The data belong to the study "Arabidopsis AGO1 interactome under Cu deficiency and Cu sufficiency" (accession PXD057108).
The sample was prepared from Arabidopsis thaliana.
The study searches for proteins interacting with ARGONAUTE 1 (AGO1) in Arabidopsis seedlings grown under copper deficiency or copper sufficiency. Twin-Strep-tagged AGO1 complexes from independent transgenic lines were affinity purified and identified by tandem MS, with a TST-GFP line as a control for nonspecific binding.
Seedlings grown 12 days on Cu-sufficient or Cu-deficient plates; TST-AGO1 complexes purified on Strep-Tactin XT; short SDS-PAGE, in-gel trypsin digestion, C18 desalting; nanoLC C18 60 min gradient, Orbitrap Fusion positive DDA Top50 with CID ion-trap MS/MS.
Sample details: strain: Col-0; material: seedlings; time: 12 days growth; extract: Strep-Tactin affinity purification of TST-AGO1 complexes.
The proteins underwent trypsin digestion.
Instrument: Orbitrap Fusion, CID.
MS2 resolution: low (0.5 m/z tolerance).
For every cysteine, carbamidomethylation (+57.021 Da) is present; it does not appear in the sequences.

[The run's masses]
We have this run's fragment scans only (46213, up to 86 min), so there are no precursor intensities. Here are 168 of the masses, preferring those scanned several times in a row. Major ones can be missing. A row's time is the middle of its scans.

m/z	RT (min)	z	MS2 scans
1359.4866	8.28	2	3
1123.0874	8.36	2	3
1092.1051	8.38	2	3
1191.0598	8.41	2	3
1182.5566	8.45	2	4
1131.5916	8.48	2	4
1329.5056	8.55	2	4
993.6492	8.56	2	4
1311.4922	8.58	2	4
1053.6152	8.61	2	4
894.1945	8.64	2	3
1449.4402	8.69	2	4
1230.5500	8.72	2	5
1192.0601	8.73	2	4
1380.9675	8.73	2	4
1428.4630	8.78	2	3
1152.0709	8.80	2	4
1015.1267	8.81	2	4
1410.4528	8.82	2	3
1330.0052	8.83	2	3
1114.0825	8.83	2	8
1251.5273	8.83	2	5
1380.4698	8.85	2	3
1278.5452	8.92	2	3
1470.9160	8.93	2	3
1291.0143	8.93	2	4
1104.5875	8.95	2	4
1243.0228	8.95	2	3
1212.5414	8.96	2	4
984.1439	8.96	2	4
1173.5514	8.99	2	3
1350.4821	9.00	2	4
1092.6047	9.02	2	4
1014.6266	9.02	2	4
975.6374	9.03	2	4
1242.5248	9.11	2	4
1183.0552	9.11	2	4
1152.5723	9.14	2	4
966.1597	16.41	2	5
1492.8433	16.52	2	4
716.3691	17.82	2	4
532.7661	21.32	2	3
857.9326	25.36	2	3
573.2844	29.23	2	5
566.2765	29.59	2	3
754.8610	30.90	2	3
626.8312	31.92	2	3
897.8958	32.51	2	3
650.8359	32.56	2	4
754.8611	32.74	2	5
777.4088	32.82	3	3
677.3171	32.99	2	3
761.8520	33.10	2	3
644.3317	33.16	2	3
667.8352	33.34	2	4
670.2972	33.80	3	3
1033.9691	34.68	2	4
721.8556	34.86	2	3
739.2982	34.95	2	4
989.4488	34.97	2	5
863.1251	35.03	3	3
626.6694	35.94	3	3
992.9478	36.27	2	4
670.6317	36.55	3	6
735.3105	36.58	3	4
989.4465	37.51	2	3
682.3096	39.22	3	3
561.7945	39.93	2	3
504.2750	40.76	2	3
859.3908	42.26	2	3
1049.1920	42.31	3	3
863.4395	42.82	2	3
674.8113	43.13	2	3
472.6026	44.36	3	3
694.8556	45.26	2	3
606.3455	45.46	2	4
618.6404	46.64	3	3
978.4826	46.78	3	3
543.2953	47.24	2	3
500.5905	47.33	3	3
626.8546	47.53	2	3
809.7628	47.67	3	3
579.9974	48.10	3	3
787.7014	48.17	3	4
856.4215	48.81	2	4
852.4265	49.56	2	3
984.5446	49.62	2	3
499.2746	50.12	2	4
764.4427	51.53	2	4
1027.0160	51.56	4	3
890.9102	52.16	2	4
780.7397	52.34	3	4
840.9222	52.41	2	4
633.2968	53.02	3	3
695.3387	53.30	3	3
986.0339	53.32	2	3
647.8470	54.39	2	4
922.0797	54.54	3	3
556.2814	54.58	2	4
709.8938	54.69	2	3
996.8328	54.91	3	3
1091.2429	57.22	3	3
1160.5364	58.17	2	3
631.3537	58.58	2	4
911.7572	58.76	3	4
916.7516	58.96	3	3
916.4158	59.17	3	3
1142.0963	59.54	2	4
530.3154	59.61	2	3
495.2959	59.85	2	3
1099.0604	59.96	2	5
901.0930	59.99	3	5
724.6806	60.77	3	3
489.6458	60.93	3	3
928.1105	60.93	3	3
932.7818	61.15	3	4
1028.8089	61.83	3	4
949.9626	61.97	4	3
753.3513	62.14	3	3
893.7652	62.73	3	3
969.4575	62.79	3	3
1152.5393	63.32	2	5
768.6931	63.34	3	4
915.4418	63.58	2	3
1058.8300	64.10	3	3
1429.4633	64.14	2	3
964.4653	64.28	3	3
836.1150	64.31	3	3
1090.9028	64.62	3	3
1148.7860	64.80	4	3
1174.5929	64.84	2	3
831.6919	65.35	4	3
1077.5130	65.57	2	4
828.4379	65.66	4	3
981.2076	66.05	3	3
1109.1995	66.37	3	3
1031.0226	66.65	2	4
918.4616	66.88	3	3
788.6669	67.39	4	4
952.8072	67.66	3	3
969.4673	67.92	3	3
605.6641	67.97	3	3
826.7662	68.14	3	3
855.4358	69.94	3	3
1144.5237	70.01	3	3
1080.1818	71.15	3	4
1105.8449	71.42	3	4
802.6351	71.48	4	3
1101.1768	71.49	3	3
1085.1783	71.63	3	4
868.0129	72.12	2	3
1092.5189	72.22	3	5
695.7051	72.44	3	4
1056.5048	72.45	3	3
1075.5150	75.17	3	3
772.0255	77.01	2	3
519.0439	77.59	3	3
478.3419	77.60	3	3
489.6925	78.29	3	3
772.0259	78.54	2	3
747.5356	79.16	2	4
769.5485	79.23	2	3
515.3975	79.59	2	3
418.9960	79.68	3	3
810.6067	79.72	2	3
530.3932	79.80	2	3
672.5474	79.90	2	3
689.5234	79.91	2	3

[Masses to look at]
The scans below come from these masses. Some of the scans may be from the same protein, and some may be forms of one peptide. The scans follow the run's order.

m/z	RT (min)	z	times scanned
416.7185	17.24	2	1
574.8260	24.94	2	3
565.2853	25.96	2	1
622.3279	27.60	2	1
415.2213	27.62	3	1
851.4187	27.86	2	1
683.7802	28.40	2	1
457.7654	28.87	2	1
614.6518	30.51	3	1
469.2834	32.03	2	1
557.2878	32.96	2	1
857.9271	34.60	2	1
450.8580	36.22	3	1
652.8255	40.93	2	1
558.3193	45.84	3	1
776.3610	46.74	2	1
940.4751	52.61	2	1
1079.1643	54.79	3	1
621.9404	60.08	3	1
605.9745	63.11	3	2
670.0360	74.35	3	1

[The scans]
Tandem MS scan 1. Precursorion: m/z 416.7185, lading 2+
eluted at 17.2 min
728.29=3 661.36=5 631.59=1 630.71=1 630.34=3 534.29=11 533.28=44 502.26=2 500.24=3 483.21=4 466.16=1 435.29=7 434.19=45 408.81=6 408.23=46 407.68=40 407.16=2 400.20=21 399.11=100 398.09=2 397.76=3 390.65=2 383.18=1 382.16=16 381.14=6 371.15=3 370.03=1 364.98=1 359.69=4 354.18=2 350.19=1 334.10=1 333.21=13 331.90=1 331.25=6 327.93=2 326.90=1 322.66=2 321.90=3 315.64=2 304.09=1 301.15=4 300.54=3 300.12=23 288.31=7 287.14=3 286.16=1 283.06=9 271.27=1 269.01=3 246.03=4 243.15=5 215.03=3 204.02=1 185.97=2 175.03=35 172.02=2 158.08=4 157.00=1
Ions assigned: 175.03 -> y1 +R | 246.03 -> y2 +A | 333.21 -> y3 +S | 434.19 -> y4 +T | 533.28 -> y5 +V | 661.36 -> y6 +Q | 331.25 -> y6(2+) | 359.69 -> y7(2+) +G | 172.02 -> b2 +NG | 300.12 -> b3 +Q | 399.11 -> b4 +V | 500.24 -> b5 +T | 158.08 -> y1-NH3 | 283.06 -> b3-NH3 | 381.14 -> b4-H2O | 382.16 -> b4-NH3 | 483.21 -> b5-NH3 | 371.15 -> a4 | 407.68 -> p-H2O(2+) | 383.18 -> b4-NH3 iso1 | 400.20 -> b4 iso1 | 435.29 -> y4 iso1 | 534.29 -> y5 iso1
Interpretation: NGQVTSAR
P(correct): 99%
Alternatives: none close

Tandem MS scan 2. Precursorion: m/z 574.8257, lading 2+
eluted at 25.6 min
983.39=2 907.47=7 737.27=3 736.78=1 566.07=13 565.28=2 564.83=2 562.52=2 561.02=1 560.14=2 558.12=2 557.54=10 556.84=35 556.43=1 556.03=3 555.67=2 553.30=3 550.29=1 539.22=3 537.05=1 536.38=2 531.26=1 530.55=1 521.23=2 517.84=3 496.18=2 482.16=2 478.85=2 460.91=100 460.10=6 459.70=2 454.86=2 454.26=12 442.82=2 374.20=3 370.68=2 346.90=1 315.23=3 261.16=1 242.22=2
Ions assigned: 553.30 -> y5 | 907.47 -> y9 | 454.26 -> y9(2+) | 242.22 -> b2 +LK | 566.07 -> p-H2O(2+)
Interpretation: LKPAGEPPSPR
P(correct): 90%
Alternatives: none close

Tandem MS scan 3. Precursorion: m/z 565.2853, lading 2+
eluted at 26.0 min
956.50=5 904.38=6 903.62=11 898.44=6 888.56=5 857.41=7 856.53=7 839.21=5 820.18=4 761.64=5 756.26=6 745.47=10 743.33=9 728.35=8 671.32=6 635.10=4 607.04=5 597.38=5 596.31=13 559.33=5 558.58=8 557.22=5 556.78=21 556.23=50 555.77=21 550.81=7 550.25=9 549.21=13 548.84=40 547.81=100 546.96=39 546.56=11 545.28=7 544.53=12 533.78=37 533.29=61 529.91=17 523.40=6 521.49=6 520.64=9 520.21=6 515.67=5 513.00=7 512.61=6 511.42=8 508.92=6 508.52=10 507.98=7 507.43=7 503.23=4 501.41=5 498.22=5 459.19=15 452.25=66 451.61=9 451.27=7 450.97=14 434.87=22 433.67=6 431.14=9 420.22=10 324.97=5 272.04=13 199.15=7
Ions assigned: 459.19 -> y5 | 596.31 -> y6 +H | 743.33 -> y7 +M(ox) | 452.25 -> y8(2+) +C | 671.32 -> b5 | 728.35 -> b6 +G | 898.44 -> b8 +GI | 199.15 -> a2 | 556.23 -> p-H2O(2+) | 597.38 -> y6 iso1
Interpretation: IICM(ox)HGGIGR
P(correct): 99%
Alternatives: none close

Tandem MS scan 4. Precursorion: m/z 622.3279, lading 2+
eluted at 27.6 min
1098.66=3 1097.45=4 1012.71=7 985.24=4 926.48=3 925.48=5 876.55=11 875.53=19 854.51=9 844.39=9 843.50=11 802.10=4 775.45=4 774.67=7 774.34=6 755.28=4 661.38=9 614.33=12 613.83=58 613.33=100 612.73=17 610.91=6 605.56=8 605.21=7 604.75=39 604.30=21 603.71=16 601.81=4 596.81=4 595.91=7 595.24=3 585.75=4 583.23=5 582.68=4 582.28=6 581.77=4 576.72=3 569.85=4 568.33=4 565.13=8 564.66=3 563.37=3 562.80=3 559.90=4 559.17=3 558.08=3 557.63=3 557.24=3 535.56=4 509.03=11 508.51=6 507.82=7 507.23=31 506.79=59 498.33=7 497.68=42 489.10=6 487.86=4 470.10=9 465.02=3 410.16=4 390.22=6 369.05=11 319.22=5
Ions assigned: 319.22 -> y3 +ATK | 390.22 -> y4 +A | 661.38 -> y7 +TAV | 774.34 -> y8 +L | 875.53 -> y9 +T | 1012.71 -> y10 +H | 506.79 -> y10(2+) | 369.05 -> b3 +CAH | 470.10 -> b4 +T | 755.28 -> b7 +LTA | 854.51 -> b8 +V | 925.48 -> b9 +A | 1097.45 -> b11 +AT | 565.13 -> b5-H2O | 613.33 -> p-H2O(2+) | 876.55 -> y9 iso1 | 926.48 -> b9 iso1
Interpretation: CAHTLTAVAATK
P(correct): 99%
Alternatives: none close

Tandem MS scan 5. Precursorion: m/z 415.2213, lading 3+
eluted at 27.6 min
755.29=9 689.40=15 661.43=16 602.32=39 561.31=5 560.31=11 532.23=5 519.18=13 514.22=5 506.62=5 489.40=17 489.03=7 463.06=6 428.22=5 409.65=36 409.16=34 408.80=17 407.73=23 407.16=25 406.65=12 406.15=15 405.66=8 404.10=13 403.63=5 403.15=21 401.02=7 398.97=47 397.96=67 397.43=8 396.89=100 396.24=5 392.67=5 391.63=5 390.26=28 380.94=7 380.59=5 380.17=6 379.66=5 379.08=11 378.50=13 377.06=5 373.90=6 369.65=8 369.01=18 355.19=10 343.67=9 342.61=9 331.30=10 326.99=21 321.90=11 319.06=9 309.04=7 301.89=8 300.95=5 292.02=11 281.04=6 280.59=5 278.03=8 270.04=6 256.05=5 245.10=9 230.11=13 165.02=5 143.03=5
Same neutral mass as scan 4, at another charge and at about the same time. The peaks in common include scan 4's b7, y4 and y7.
Ions assigned: 390.26 -> y4 | 489.40 -> y5 +V | 560.31 -> y6 +A | 661.43 -> y7 +T | 331.30 -> y7(2+) | 342.61 -> b6(2+) | 755.29 -> b7 +A | 378.50 -> b7(2+) | 409.16 -> p-H2O(3+) | 561.31 -> y6 iso1
Interpretation: CAHTLTAVAATK
P(correct): 99%
Alternatives: none close

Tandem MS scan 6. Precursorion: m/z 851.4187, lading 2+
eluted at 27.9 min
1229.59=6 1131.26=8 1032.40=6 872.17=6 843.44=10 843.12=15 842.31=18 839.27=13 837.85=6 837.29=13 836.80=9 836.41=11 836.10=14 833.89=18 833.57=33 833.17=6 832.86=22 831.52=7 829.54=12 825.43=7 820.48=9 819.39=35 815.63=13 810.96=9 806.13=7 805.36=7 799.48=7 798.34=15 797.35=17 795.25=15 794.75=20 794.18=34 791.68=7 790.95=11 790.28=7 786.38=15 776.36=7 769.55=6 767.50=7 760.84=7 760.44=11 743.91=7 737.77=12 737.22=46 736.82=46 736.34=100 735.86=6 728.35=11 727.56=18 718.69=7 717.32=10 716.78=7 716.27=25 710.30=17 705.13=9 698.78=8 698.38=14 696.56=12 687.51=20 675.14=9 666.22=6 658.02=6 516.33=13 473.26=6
Ions assigned: 473.26 -> y4 | 698.38 -> y6 +PQ | 797.35 -> y7 +V | 736.34 -> y13(2+) | 790.28 -> b7 | 1229.59 -> b11 | 842.31 -> p-H2O(2+)
Interpretation: MVPM(ox)NNSDVPQPTKK
P(correct): 95%
Alternatives: none close

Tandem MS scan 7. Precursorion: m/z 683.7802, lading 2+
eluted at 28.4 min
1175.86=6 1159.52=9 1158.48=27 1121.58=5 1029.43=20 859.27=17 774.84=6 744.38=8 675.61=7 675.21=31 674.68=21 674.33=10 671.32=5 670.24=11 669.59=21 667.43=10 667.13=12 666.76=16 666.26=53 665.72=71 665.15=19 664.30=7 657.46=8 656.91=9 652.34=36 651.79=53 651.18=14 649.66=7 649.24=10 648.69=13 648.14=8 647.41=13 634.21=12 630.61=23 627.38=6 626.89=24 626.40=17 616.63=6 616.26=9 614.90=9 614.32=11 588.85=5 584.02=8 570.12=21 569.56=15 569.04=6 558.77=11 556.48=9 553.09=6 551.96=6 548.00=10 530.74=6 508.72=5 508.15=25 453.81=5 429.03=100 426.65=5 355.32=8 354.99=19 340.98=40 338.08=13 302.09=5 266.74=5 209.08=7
Ions assigned: 508.15 -> y4 | 1029.43 -> y8 | 1158.48 -> y9 +E | 648.69 -> y10(2+) +H | 209.08 -> b2 +AH | 338.08 -> b3 +E | 744.38 -> b6 +CVM(ox) | 859.27 -> b7 +D | 675.21 -> p-H2O(2+) | 1159.52 -> y9 iso1
Interpretation: AHECVM(ox)DGFER
P(correct): 90%
Alternatives: none close

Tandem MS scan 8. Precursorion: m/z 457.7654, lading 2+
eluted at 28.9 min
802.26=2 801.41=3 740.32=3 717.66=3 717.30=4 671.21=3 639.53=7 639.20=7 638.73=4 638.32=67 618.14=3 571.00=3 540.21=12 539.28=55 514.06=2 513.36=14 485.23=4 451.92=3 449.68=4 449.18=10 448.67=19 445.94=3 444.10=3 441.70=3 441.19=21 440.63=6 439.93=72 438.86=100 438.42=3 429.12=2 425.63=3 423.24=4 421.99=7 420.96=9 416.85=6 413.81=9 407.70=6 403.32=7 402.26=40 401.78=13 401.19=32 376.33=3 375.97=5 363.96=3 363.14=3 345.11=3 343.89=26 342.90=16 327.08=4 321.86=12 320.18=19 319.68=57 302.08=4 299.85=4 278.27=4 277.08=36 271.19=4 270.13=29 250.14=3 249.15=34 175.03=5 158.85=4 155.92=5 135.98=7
Ions assigned: 175.03 -> y1 +R | 402.26 -> y4 +GGL | 539.28 -> y5 +H | 638.32 -> y6 +V | 319.68 -> y6(2+) | 801.41 -> y7 +Y | 401.19 -> y7(2+) | 277.08 -> b2 +IY | 376.33 -> b3 +V | 513.36 -> b4 +H | 740.32 -> b7 +GGL | 249.15 -> a2 | 485.23 -> a4 | 270.13 -> y2-H2O or y5(2+) | 448.67 -> p-H2O(2+) | 135.98 -> immonium Y | 403.32 -> y4 iso1 | 540.21 -> y5 iso1
Interpretation: IYVHGGLR
P(correct): 99%
Alternatives: none close

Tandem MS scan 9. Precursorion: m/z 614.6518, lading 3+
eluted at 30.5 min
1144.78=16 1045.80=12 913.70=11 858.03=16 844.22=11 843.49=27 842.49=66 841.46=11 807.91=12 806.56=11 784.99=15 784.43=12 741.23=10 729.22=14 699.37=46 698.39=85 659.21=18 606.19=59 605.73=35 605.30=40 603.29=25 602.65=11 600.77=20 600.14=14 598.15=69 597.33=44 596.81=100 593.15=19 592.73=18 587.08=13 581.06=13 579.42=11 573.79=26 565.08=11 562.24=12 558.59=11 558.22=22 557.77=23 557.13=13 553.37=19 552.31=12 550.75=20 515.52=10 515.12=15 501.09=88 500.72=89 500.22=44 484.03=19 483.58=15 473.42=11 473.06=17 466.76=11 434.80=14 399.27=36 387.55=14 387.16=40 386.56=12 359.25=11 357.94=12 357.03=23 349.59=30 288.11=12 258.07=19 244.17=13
Ions assigned: 473.42 -> y4 | 698.39 -> y6 +PQ | 399.27 -> y7(2+) +V | 500.72 -> y9(2+) +SD | 557.77 -> y10(2+) +N | 288.11 -> b2 +RM | 387.16 -> b3 +V | 729.22 -> b6 +PMN | 784.43 -> b14(2+) | 597.33 -> b5-H2O | 359.25 -> a3 or y3-NH3 | 699.37 -> y6 iso1
Interpretation: RMVPMNNSDVPQPTKK
P(correct): 99%
Alternatives: none close

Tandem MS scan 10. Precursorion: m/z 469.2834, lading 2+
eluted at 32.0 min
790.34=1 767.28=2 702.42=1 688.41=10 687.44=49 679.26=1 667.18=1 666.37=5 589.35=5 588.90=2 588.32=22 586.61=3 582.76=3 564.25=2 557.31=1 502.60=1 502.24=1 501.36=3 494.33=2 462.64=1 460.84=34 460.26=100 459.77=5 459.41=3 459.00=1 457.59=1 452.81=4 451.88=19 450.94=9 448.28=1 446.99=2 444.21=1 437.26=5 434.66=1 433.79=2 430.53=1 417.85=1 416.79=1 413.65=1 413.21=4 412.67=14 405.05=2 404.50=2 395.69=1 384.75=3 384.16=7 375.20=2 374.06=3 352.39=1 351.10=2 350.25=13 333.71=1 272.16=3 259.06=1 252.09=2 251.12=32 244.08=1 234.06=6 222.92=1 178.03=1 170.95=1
Ions assigned: 501.36 -> y5 | 588.32 -> y6 +S | 687.44 -> y7 +V | 412.67 -> y8(2+) +H | 251.12 -> b2 +LH | 350.25 -> b3 +V | 437.26 -> b4 +S | 460.26 -> p-H2O(2+) | 351.10 -> b3 iso1 | 502.24 -> y5 iso1 | 688.41 -> y7 iso1
Interpretation: LHVSGGVLR
P(correct): 99%
Alternatives: none close

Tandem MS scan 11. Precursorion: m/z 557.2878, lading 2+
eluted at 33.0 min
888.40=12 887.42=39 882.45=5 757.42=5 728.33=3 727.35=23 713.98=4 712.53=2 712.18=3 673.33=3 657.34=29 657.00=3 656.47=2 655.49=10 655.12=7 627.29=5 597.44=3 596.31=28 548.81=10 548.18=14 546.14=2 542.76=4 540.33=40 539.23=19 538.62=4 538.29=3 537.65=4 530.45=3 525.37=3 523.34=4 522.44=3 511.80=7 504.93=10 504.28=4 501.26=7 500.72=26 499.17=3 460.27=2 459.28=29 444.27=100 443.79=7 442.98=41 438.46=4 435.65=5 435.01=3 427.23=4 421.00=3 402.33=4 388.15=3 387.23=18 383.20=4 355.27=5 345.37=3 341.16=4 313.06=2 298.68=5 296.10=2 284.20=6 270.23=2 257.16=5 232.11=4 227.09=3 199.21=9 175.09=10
Compared with scan 3, the neutral mass is about 16.00 Da lighter. Shared peaks include that scan's y5 and y6. Moved by the same mass, divided by the ion's charge: scan 3's b8 to 882.45, y7 to 727.35, y8(2+) to 444.27.
Ions assigned: 175.09 -> y1 +R | 232.11 -> y2 +G | 345.37 -> y3 +I | 402.33 -> y4 +G | 459.28 -> y5 +G | 596.31 -> y6 +H | 298.68 -> y6(2+) | 727.35 -> y7 +M | 887.42 -> y8 +C | 444.27 -> y8(2+) | 500.72 -> y9(2+) +I | 227.09 -> b2 +II | 387.23 -> b3 +C | 882.45 -> b8 | 199.21 -> a2 | 627.29 -> a5 | 548.18 -> p-H2O(2+) | 388.15 -> b3 iso1 | 460.27 -> y5 iso1 | 597.44 -> y6 iso1 | 728.33 -> y7 iso1 | 888.40 -> y8 iso1
Interpretation: IICMHGGIGR
P(correct): 99%
Alternatives: none close

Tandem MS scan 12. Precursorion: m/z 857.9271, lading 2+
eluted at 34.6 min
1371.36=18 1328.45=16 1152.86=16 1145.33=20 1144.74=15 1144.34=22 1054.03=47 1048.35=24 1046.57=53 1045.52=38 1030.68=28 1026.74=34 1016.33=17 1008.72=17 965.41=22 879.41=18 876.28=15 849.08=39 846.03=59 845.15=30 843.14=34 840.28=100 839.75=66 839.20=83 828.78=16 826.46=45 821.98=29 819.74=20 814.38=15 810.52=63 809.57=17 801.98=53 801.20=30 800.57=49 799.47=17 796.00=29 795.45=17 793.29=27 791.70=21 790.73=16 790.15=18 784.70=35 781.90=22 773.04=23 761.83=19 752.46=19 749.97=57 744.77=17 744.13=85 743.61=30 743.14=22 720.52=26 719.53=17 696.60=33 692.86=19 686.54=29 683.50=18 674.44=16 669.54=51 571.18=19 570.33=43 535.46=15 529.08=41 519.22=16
Ions assigned: 570.33 -> y5 | 669.54 -> y6 +V | 1045.52 -> b9 | 1144.74 -> b10 +V | 784.70 -> y7 or b14(2+) | 571.18 -> y5 iso1
Interpretation: RMVPMNNSDVPQPTK at M+1
P(correct): 45%
Alternatives: none close

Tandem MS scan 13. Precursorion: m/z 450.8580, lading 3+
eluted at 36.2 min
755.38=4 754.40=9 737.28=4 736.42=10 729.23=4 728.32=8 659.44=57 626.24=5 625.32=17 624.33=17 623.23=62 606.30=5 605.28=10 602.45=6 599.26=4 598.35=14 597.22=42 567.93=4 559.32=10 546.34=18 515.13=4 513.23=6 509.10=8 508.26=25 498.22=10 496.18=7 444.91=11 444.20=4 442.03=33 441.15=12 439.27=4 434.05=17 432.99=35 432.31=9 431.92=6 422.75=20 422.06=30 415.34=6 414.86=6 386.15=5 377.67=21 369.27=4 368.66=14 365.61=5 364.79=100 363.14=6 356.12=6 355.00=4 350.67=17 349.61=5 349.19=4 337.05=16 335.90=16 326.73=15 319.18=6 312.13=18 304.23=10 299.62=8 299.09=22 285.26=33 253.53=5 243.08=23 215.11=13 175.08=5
Ions assigned: 175.08 -> y1 +R | 304.23 -> y2 +E | 508.26 -> y4 +GF | 623.23 -> y5 +D | 312.13 -> y5(2+) | 754.40 -> y6 +M | 377.67 -> y6(2+) | 498.22 -> b4 | 597.22 -> b5 +V | 299.09 -> b5(2+) | 728.32 -> b6 +M | 364.79 -> b6(2+) | 422.06 -> b7(2+) +D | 444.91 -> p-H2O(3+) | 509.10 -> y4 iso1 | 598.35 -> b5 iso1 | 624.33 -> y5 iso1 | 729.23 -> b6 iso1 | 755.38 -> y6 iso1
Interpretation: AHECVMDGFER
P(correct): 99%
Alternatives: none close

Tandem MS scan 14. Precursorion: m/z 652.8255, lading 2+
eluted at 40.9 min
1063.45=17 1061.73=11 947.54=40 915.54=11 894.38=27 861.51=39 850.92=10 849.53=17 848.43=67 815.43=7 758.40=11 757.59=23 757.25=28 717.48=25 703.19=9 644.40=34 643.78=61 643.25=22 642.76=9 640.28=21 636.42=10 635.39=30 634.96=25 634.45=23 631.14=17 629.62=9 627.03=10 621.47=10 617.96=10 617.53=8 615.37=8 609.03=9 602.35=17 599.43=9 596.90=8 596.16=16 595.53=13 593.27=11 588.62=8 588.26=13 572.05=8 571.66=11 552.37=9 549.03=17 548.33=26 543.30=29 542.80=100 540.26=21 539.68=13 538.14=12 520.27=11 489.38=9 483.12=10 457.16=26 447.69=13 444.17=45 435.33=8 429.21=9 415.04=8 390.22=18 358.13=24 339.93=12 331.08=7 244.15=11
Ions assigned: 390.22 -> y3 +SQR | 489.38 -> y4 +V | 602.35 -> y5 +L | 717.48 -> y6 +D | 848.43 -> y7 +M | 947.54 -> y8 +V | 542.80 -> y9(2+) +H | 358.13 -> b3 +YGH | 457.16 -> b4 +V | 588.26 -> b5 +M | 915.54 -> b8 +DLV | 429.21 -> a4 | 643.78 -> p-H2O(2+) | 849.53 -> y7 iso1
Interpretation: YGHVMDLVSQR
P(correct): 99%
Alternatives: none close

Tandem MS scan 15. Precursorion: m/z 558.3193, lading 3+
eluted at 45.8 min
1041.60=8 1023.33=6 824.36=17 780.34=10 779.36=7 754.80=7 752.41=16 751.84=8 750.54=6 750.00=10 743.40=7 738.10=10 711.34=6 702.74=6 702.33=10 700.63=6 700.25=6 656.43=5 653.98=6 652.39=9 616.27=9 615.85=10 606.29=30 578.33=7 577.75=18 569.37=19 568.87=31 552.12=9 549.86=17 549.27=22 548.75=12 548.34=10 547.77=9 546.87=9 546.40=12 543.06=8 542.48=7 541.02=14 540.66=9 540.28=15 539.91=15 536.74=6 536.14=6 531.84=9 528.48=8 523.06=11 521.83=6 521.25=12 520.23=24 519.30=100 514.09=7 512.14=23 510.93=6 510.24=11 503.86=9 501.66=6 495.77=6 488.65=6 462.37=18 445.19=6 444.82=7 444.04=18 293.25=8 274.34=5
Ions assigned: 274.34 -> y2 +VR | 462.37 -> y4 +GM | 519.30 -> y5 +G | 702.74 -> y14(2+) | 752.41 -> y15(2+) +V | 1041.60 -> b11 | 606.29 -> b13(2+) +LG | 700.63 -> b15(2+) +GM | 750.00 -> b16(2+) +V | 568.87 -> b12-H2O(2+) | 520.23 -> y5 iso1
Interpretation: AVVVAKETVGSLGGMVR
P(correct): 99%
Alternatives: none close

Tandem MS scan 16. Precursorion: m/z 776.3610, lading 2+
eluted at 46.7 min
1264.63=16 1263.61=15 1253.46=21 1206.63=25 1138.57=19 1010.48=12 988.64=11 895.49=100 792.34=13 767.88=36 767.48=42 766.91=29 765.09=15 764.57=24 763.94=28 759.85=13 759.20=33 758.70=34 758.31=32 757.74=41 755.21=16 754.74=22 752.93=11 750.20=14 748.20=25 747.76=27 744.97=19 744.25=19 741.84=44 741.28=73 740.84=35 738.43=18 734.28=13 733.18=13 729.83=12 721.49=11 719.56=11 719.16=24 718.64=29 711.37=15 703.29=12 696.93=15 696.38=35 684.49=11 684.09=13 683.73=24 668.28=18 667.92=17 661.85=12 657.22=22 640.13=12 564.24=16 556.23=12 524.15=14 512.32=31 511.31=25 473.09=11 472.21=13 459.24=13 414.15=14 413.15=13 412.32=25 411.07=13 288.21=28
Ions assigned: 564.24 -> y4 | 711.37 -> y5 +F | 895.49 -> y7 +PS | 1010.48 -> y8 +D | 1138.57 -> y9 +Q | 1253.46 -> y10 +D | 684.09 -> y11(2+) +I | 414.15 -> b4 | 657.22 -> b6 +QD | 988.64 -> b9 +PSF | 524.15 -> b5-H2O | 767.48 -> p-H2O(2+)
Interpretation: GQIDQDPSFELM(ox)R
P(correct): 99%
Alternatives: none close

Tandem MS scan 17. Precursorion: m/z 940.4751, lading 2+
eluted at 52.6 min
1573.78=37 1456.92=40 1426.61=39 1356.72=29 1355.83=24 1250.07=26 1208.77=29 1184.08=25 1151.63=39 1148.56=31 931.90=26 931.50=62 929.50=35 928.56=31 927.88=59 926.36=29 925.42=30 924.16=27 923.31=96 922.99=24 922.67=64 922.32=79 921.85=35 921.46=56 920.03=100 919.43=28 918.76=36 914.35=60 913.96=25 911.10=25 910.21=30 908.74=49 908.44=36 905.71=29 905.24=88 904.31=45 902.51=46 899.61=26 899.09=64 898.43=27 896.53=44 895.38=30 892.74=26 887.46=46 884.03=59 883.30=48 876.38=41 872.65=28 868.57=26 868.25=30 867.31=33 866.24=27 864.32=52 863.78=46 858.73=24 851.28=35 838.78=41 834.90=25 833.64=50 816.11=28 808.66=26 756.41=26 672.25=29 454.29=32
Ions assigned: 454.29 -> y3 +FCK | 1151.63 -> y9 | 1208.77 -> y10 +G | 1355.83 -> y11 +F | 1456.92 -> y12 +T | 834.90 -> y14(2+) +LV | 863.78 -> y15(2+) +G | 672.25 -> b7 | 1426.61 -> b14 | 1573.78 -> b15 +F | 808.66 -> b9-H2O | 931.50 -> p-H2O(2+)
Interpretation: GPGLVTFGPDRVTEFCK
P(correct): 99%
Alternatives: none close

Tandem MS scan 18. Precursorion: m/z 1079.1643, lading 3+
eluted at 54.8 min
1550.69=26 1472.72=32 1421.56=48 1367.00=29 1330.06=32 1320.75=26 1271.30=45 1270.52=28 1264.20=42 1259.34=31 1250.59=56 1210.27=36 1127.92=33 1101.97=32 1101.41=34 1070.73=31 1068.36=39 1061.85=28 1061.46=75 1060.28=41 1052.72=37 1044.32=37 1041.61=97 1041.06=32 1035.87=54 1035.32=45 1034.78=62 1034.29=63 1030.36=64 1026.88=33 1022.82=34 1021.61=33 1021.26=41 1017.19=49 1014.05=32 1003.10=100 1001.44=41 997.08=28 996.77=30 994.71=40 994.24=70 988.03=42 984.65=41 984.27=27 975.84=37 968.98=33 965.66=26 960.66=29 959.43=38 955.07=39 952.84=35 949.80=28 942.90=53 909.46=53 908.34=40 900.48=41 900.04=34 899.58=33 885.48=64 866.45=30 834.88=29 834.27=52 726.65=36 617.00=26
Ions assigned: 834.27 -> y7 | 1270.52 -> y24(2+) | 1001.44 -> y28(3+) | 1030.36 -> y29(3+) +S | 1250.59 -> b12 | 834.88 -> b16(2+) | 908.34 -> b17(2+) +M(ox) | 1259.34 -> b24(2+) | 1550.69 -> y14-NH3 | 984.27 -> y18-H2O(2+) | 617.00 -> b12-H2O(2+) | 899.58 -> y25(3+) or b17-H2O(2+) | 1034.29 -> y9 or b10 | 1101.41 -> y20(2+) or b21(2+)
Interpretation: FSYAARPPSGSEPSFSM(ox)SEGLSLDENSLEK
P(correct): 90%
Alternatives: none close

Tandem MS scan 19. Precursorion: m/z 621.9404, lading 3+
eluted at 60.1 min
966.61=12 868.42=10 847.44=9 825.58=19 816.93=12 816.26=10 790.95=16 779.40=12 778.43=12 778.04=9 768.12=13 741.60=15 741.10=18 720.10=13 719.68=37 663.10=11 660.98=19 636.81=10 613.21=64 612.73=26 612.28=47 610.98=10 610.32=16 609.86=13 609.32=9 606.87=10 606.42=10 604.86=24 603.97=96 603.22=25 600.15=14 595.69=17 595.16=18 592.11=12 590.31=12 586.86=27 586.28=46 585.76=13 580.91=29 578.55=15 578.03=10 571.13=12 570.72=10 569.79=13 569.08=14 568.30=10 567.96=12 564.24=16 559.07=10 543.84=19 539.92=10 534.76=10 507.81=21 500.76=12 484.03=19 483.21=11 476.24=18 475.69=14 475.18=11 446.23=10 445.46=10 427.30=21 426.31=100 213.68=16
Ions assigned: 426.31 -> y4 | 612.28 -> y6 +DA | 543.84 -> y10(2+) | 636.81 -> y11(2+) +W | 825.58 -> y14(2+) +ETF | 778.43 -> b6 | 719.68 -> b12(2+)
Interpretation: TLETFWDDEDDAPGPR
P(correct): 90%
Alternatives: none close

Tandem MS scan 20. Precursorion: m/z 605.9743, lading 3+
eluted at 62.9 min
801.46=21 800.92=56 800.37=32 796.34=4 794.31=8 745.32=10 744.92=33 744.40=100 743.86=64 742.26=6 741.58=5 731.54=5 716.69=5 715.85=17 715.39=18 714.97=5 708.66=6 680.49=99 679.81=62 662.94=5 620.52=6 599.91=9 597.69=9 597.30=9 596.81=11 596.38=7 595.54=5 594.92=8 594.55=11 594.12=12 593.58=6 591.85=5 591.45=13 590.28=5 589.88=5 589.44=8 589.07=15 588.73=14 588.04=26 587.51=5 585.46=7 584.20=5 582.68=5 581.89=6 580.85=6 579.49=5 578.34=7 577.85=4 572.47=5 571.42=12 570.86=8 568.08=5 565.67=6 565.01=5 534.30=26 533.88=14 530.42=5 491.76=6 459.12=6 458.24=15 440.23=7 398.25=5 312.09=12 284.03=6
Ions assigned: 312.09 -> y2 +HR | 742.26 -> y6 | 715.39 -> y13(2+) | 743.86 -> y14(2+) +G | 800.92 -> y15(2+) +L | 534.30 -> y15(3+) | 458.24 -> b5 | 440.23 -> b5-H2O | 679.81 -> y12(2+) or b14(2+)
Interpretation: DTLGAPLGDAYGLLM(ox)HR
P(correct): 98%
Alternatives: none close

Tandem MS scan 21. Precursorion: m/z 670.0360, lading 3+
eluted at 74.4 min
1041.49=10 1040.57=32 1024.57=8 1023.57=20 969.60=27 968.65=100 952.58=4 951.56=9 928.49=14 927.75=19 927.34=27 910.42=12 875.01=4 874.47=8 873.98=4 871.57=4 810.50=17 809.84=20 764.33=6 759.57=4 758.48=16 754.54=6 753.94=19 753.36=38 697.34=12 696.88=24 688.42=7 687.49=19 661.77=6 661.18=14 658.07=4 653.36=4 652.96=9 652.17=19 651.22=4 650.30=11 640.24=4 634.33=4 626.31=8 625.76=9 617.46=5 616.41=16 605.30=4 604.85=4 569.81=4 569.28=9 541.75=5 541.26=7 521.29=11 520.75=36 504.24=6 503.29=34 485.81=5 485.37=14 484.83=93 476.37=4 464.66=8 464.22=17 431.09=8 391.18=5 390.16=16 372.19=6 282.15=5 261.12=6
Ions assigned: 261.12 -> y2 +NK | 616.41 -> y5 +LIE | 687.49 -> y6 +A | 758.48 -> y7 +A | 871.57 -> y8 +L | 968.65 -> y9 +P | 484.83 -> y9(2+) | 650.30 -> b5 | 764.33 -> b6 +N | 927.34 -> b7 +Y | 464.22 -> b7(2+) | 1040.57 -> b8 +L | 520.75 -> b8(2+) | 569.28 -> b9(2+) +P | 625.76 -> b10(2+) +L | 696.88 -> b12(2+) +AA | 951.56 -> y9-NH3 | 910.42 -> b7-NH3 | 1023.57 -> b8-NH3 | 390.16 -> b3 or y3 | 503.29 -> y4 or b4 | 753.36 -> y13(2+) or b13(2+) | 809.84 -> b14(2+) or y14(2+) | 874.47 -> b15(2+) or y15(2+) | 617.46 -> y5 iso1 | 651.22 -> b5 iso1 | 688.42 -> y6 iso1 | 759.57 -> y7 iso1 | 952.58 -> y9-NH3 iso1 | 969.60 -> y9 iso1 | 1024.57 -> b8-NH3 iso1 | 1041.49 -> b8 iso1
Interpretation: FNQLFNYLPLAALIENK
P(correct): 99%
Alternatives: none close

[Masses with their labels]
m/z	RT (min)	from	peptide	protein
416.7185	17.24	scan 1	NGQVTSAR	BSL1
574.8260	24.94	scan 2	LKPAGEPPSPR	BSL1
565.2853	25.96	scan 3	IICM(ox)HGGIGR	BSL1 (or a close relative)
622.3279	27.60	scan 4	CAHTLTAVAATK	BSL1
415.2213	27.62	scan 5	CAHTLTAVAATK	BSL1
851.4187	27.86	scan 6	MVPM(ox)NNSDVPQPTKK	BSL1
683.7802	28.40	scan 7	AHECVM(ox)DGFER	BSL1 (or a close relative)
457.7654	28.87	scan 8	IYVHGGLR	BSL1 (or a close relative)
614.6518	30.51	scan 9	RMVPMNNSDVPQPTKK	BSL1
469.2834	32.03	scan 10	LHVSGGVLR	BSL1
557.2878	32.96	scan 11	IICMHGGIGR	BSL1 (or a close relative)
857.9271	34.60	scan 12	RMVPMNNSDVPQPTK at M+1 (only a guess)	BSL1, if the peptide is right
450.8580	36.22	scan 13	AHECVMDGFER	BSL1 (or a close relative)
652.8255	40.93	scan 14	YGHVMDLVSQR	BSL1
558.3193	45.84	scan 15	AVVVAKETVGSLGGMVR	BSL1
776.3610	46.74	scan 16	GQIDQDPSFELM(ox)R	BSL1
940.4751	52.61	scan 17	GPGLVTFGPDRVTEFCK	BSL1
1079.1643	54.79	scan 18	FSYAARPPSGSEPSFSM(ox)SEGLSLDENSLEK	BSL1
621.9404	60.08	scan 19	TLETFWDDEDDAPGPR	BSL1
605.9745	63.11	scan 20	DTLGAPLGDAYGLLM(ox)HR	BSL1
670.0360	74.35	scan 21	FNQLFNYLPLAALIENK	BSL1

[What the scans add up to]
- Scans 1, 2, 3, 4, 5, 6, 7, 8, 9, 10, 11, 13, 14, 15, 16, 17, 18, 19, 20 and 21: 17 peptides of Serine/threonine-protein phosphatase BSL1 (BSL1, Q8L7U5). These scans cover residues 15-42, 89-99, 153-163, 225-241, 270-278, 303-310, 314-326, 339-346, 384-413, 472-488, 501-516, 682-708, 755-771 and 781-791 of its 881 residues. 3 of the peptides could also come from a close relative. Scan 12 may belong here too.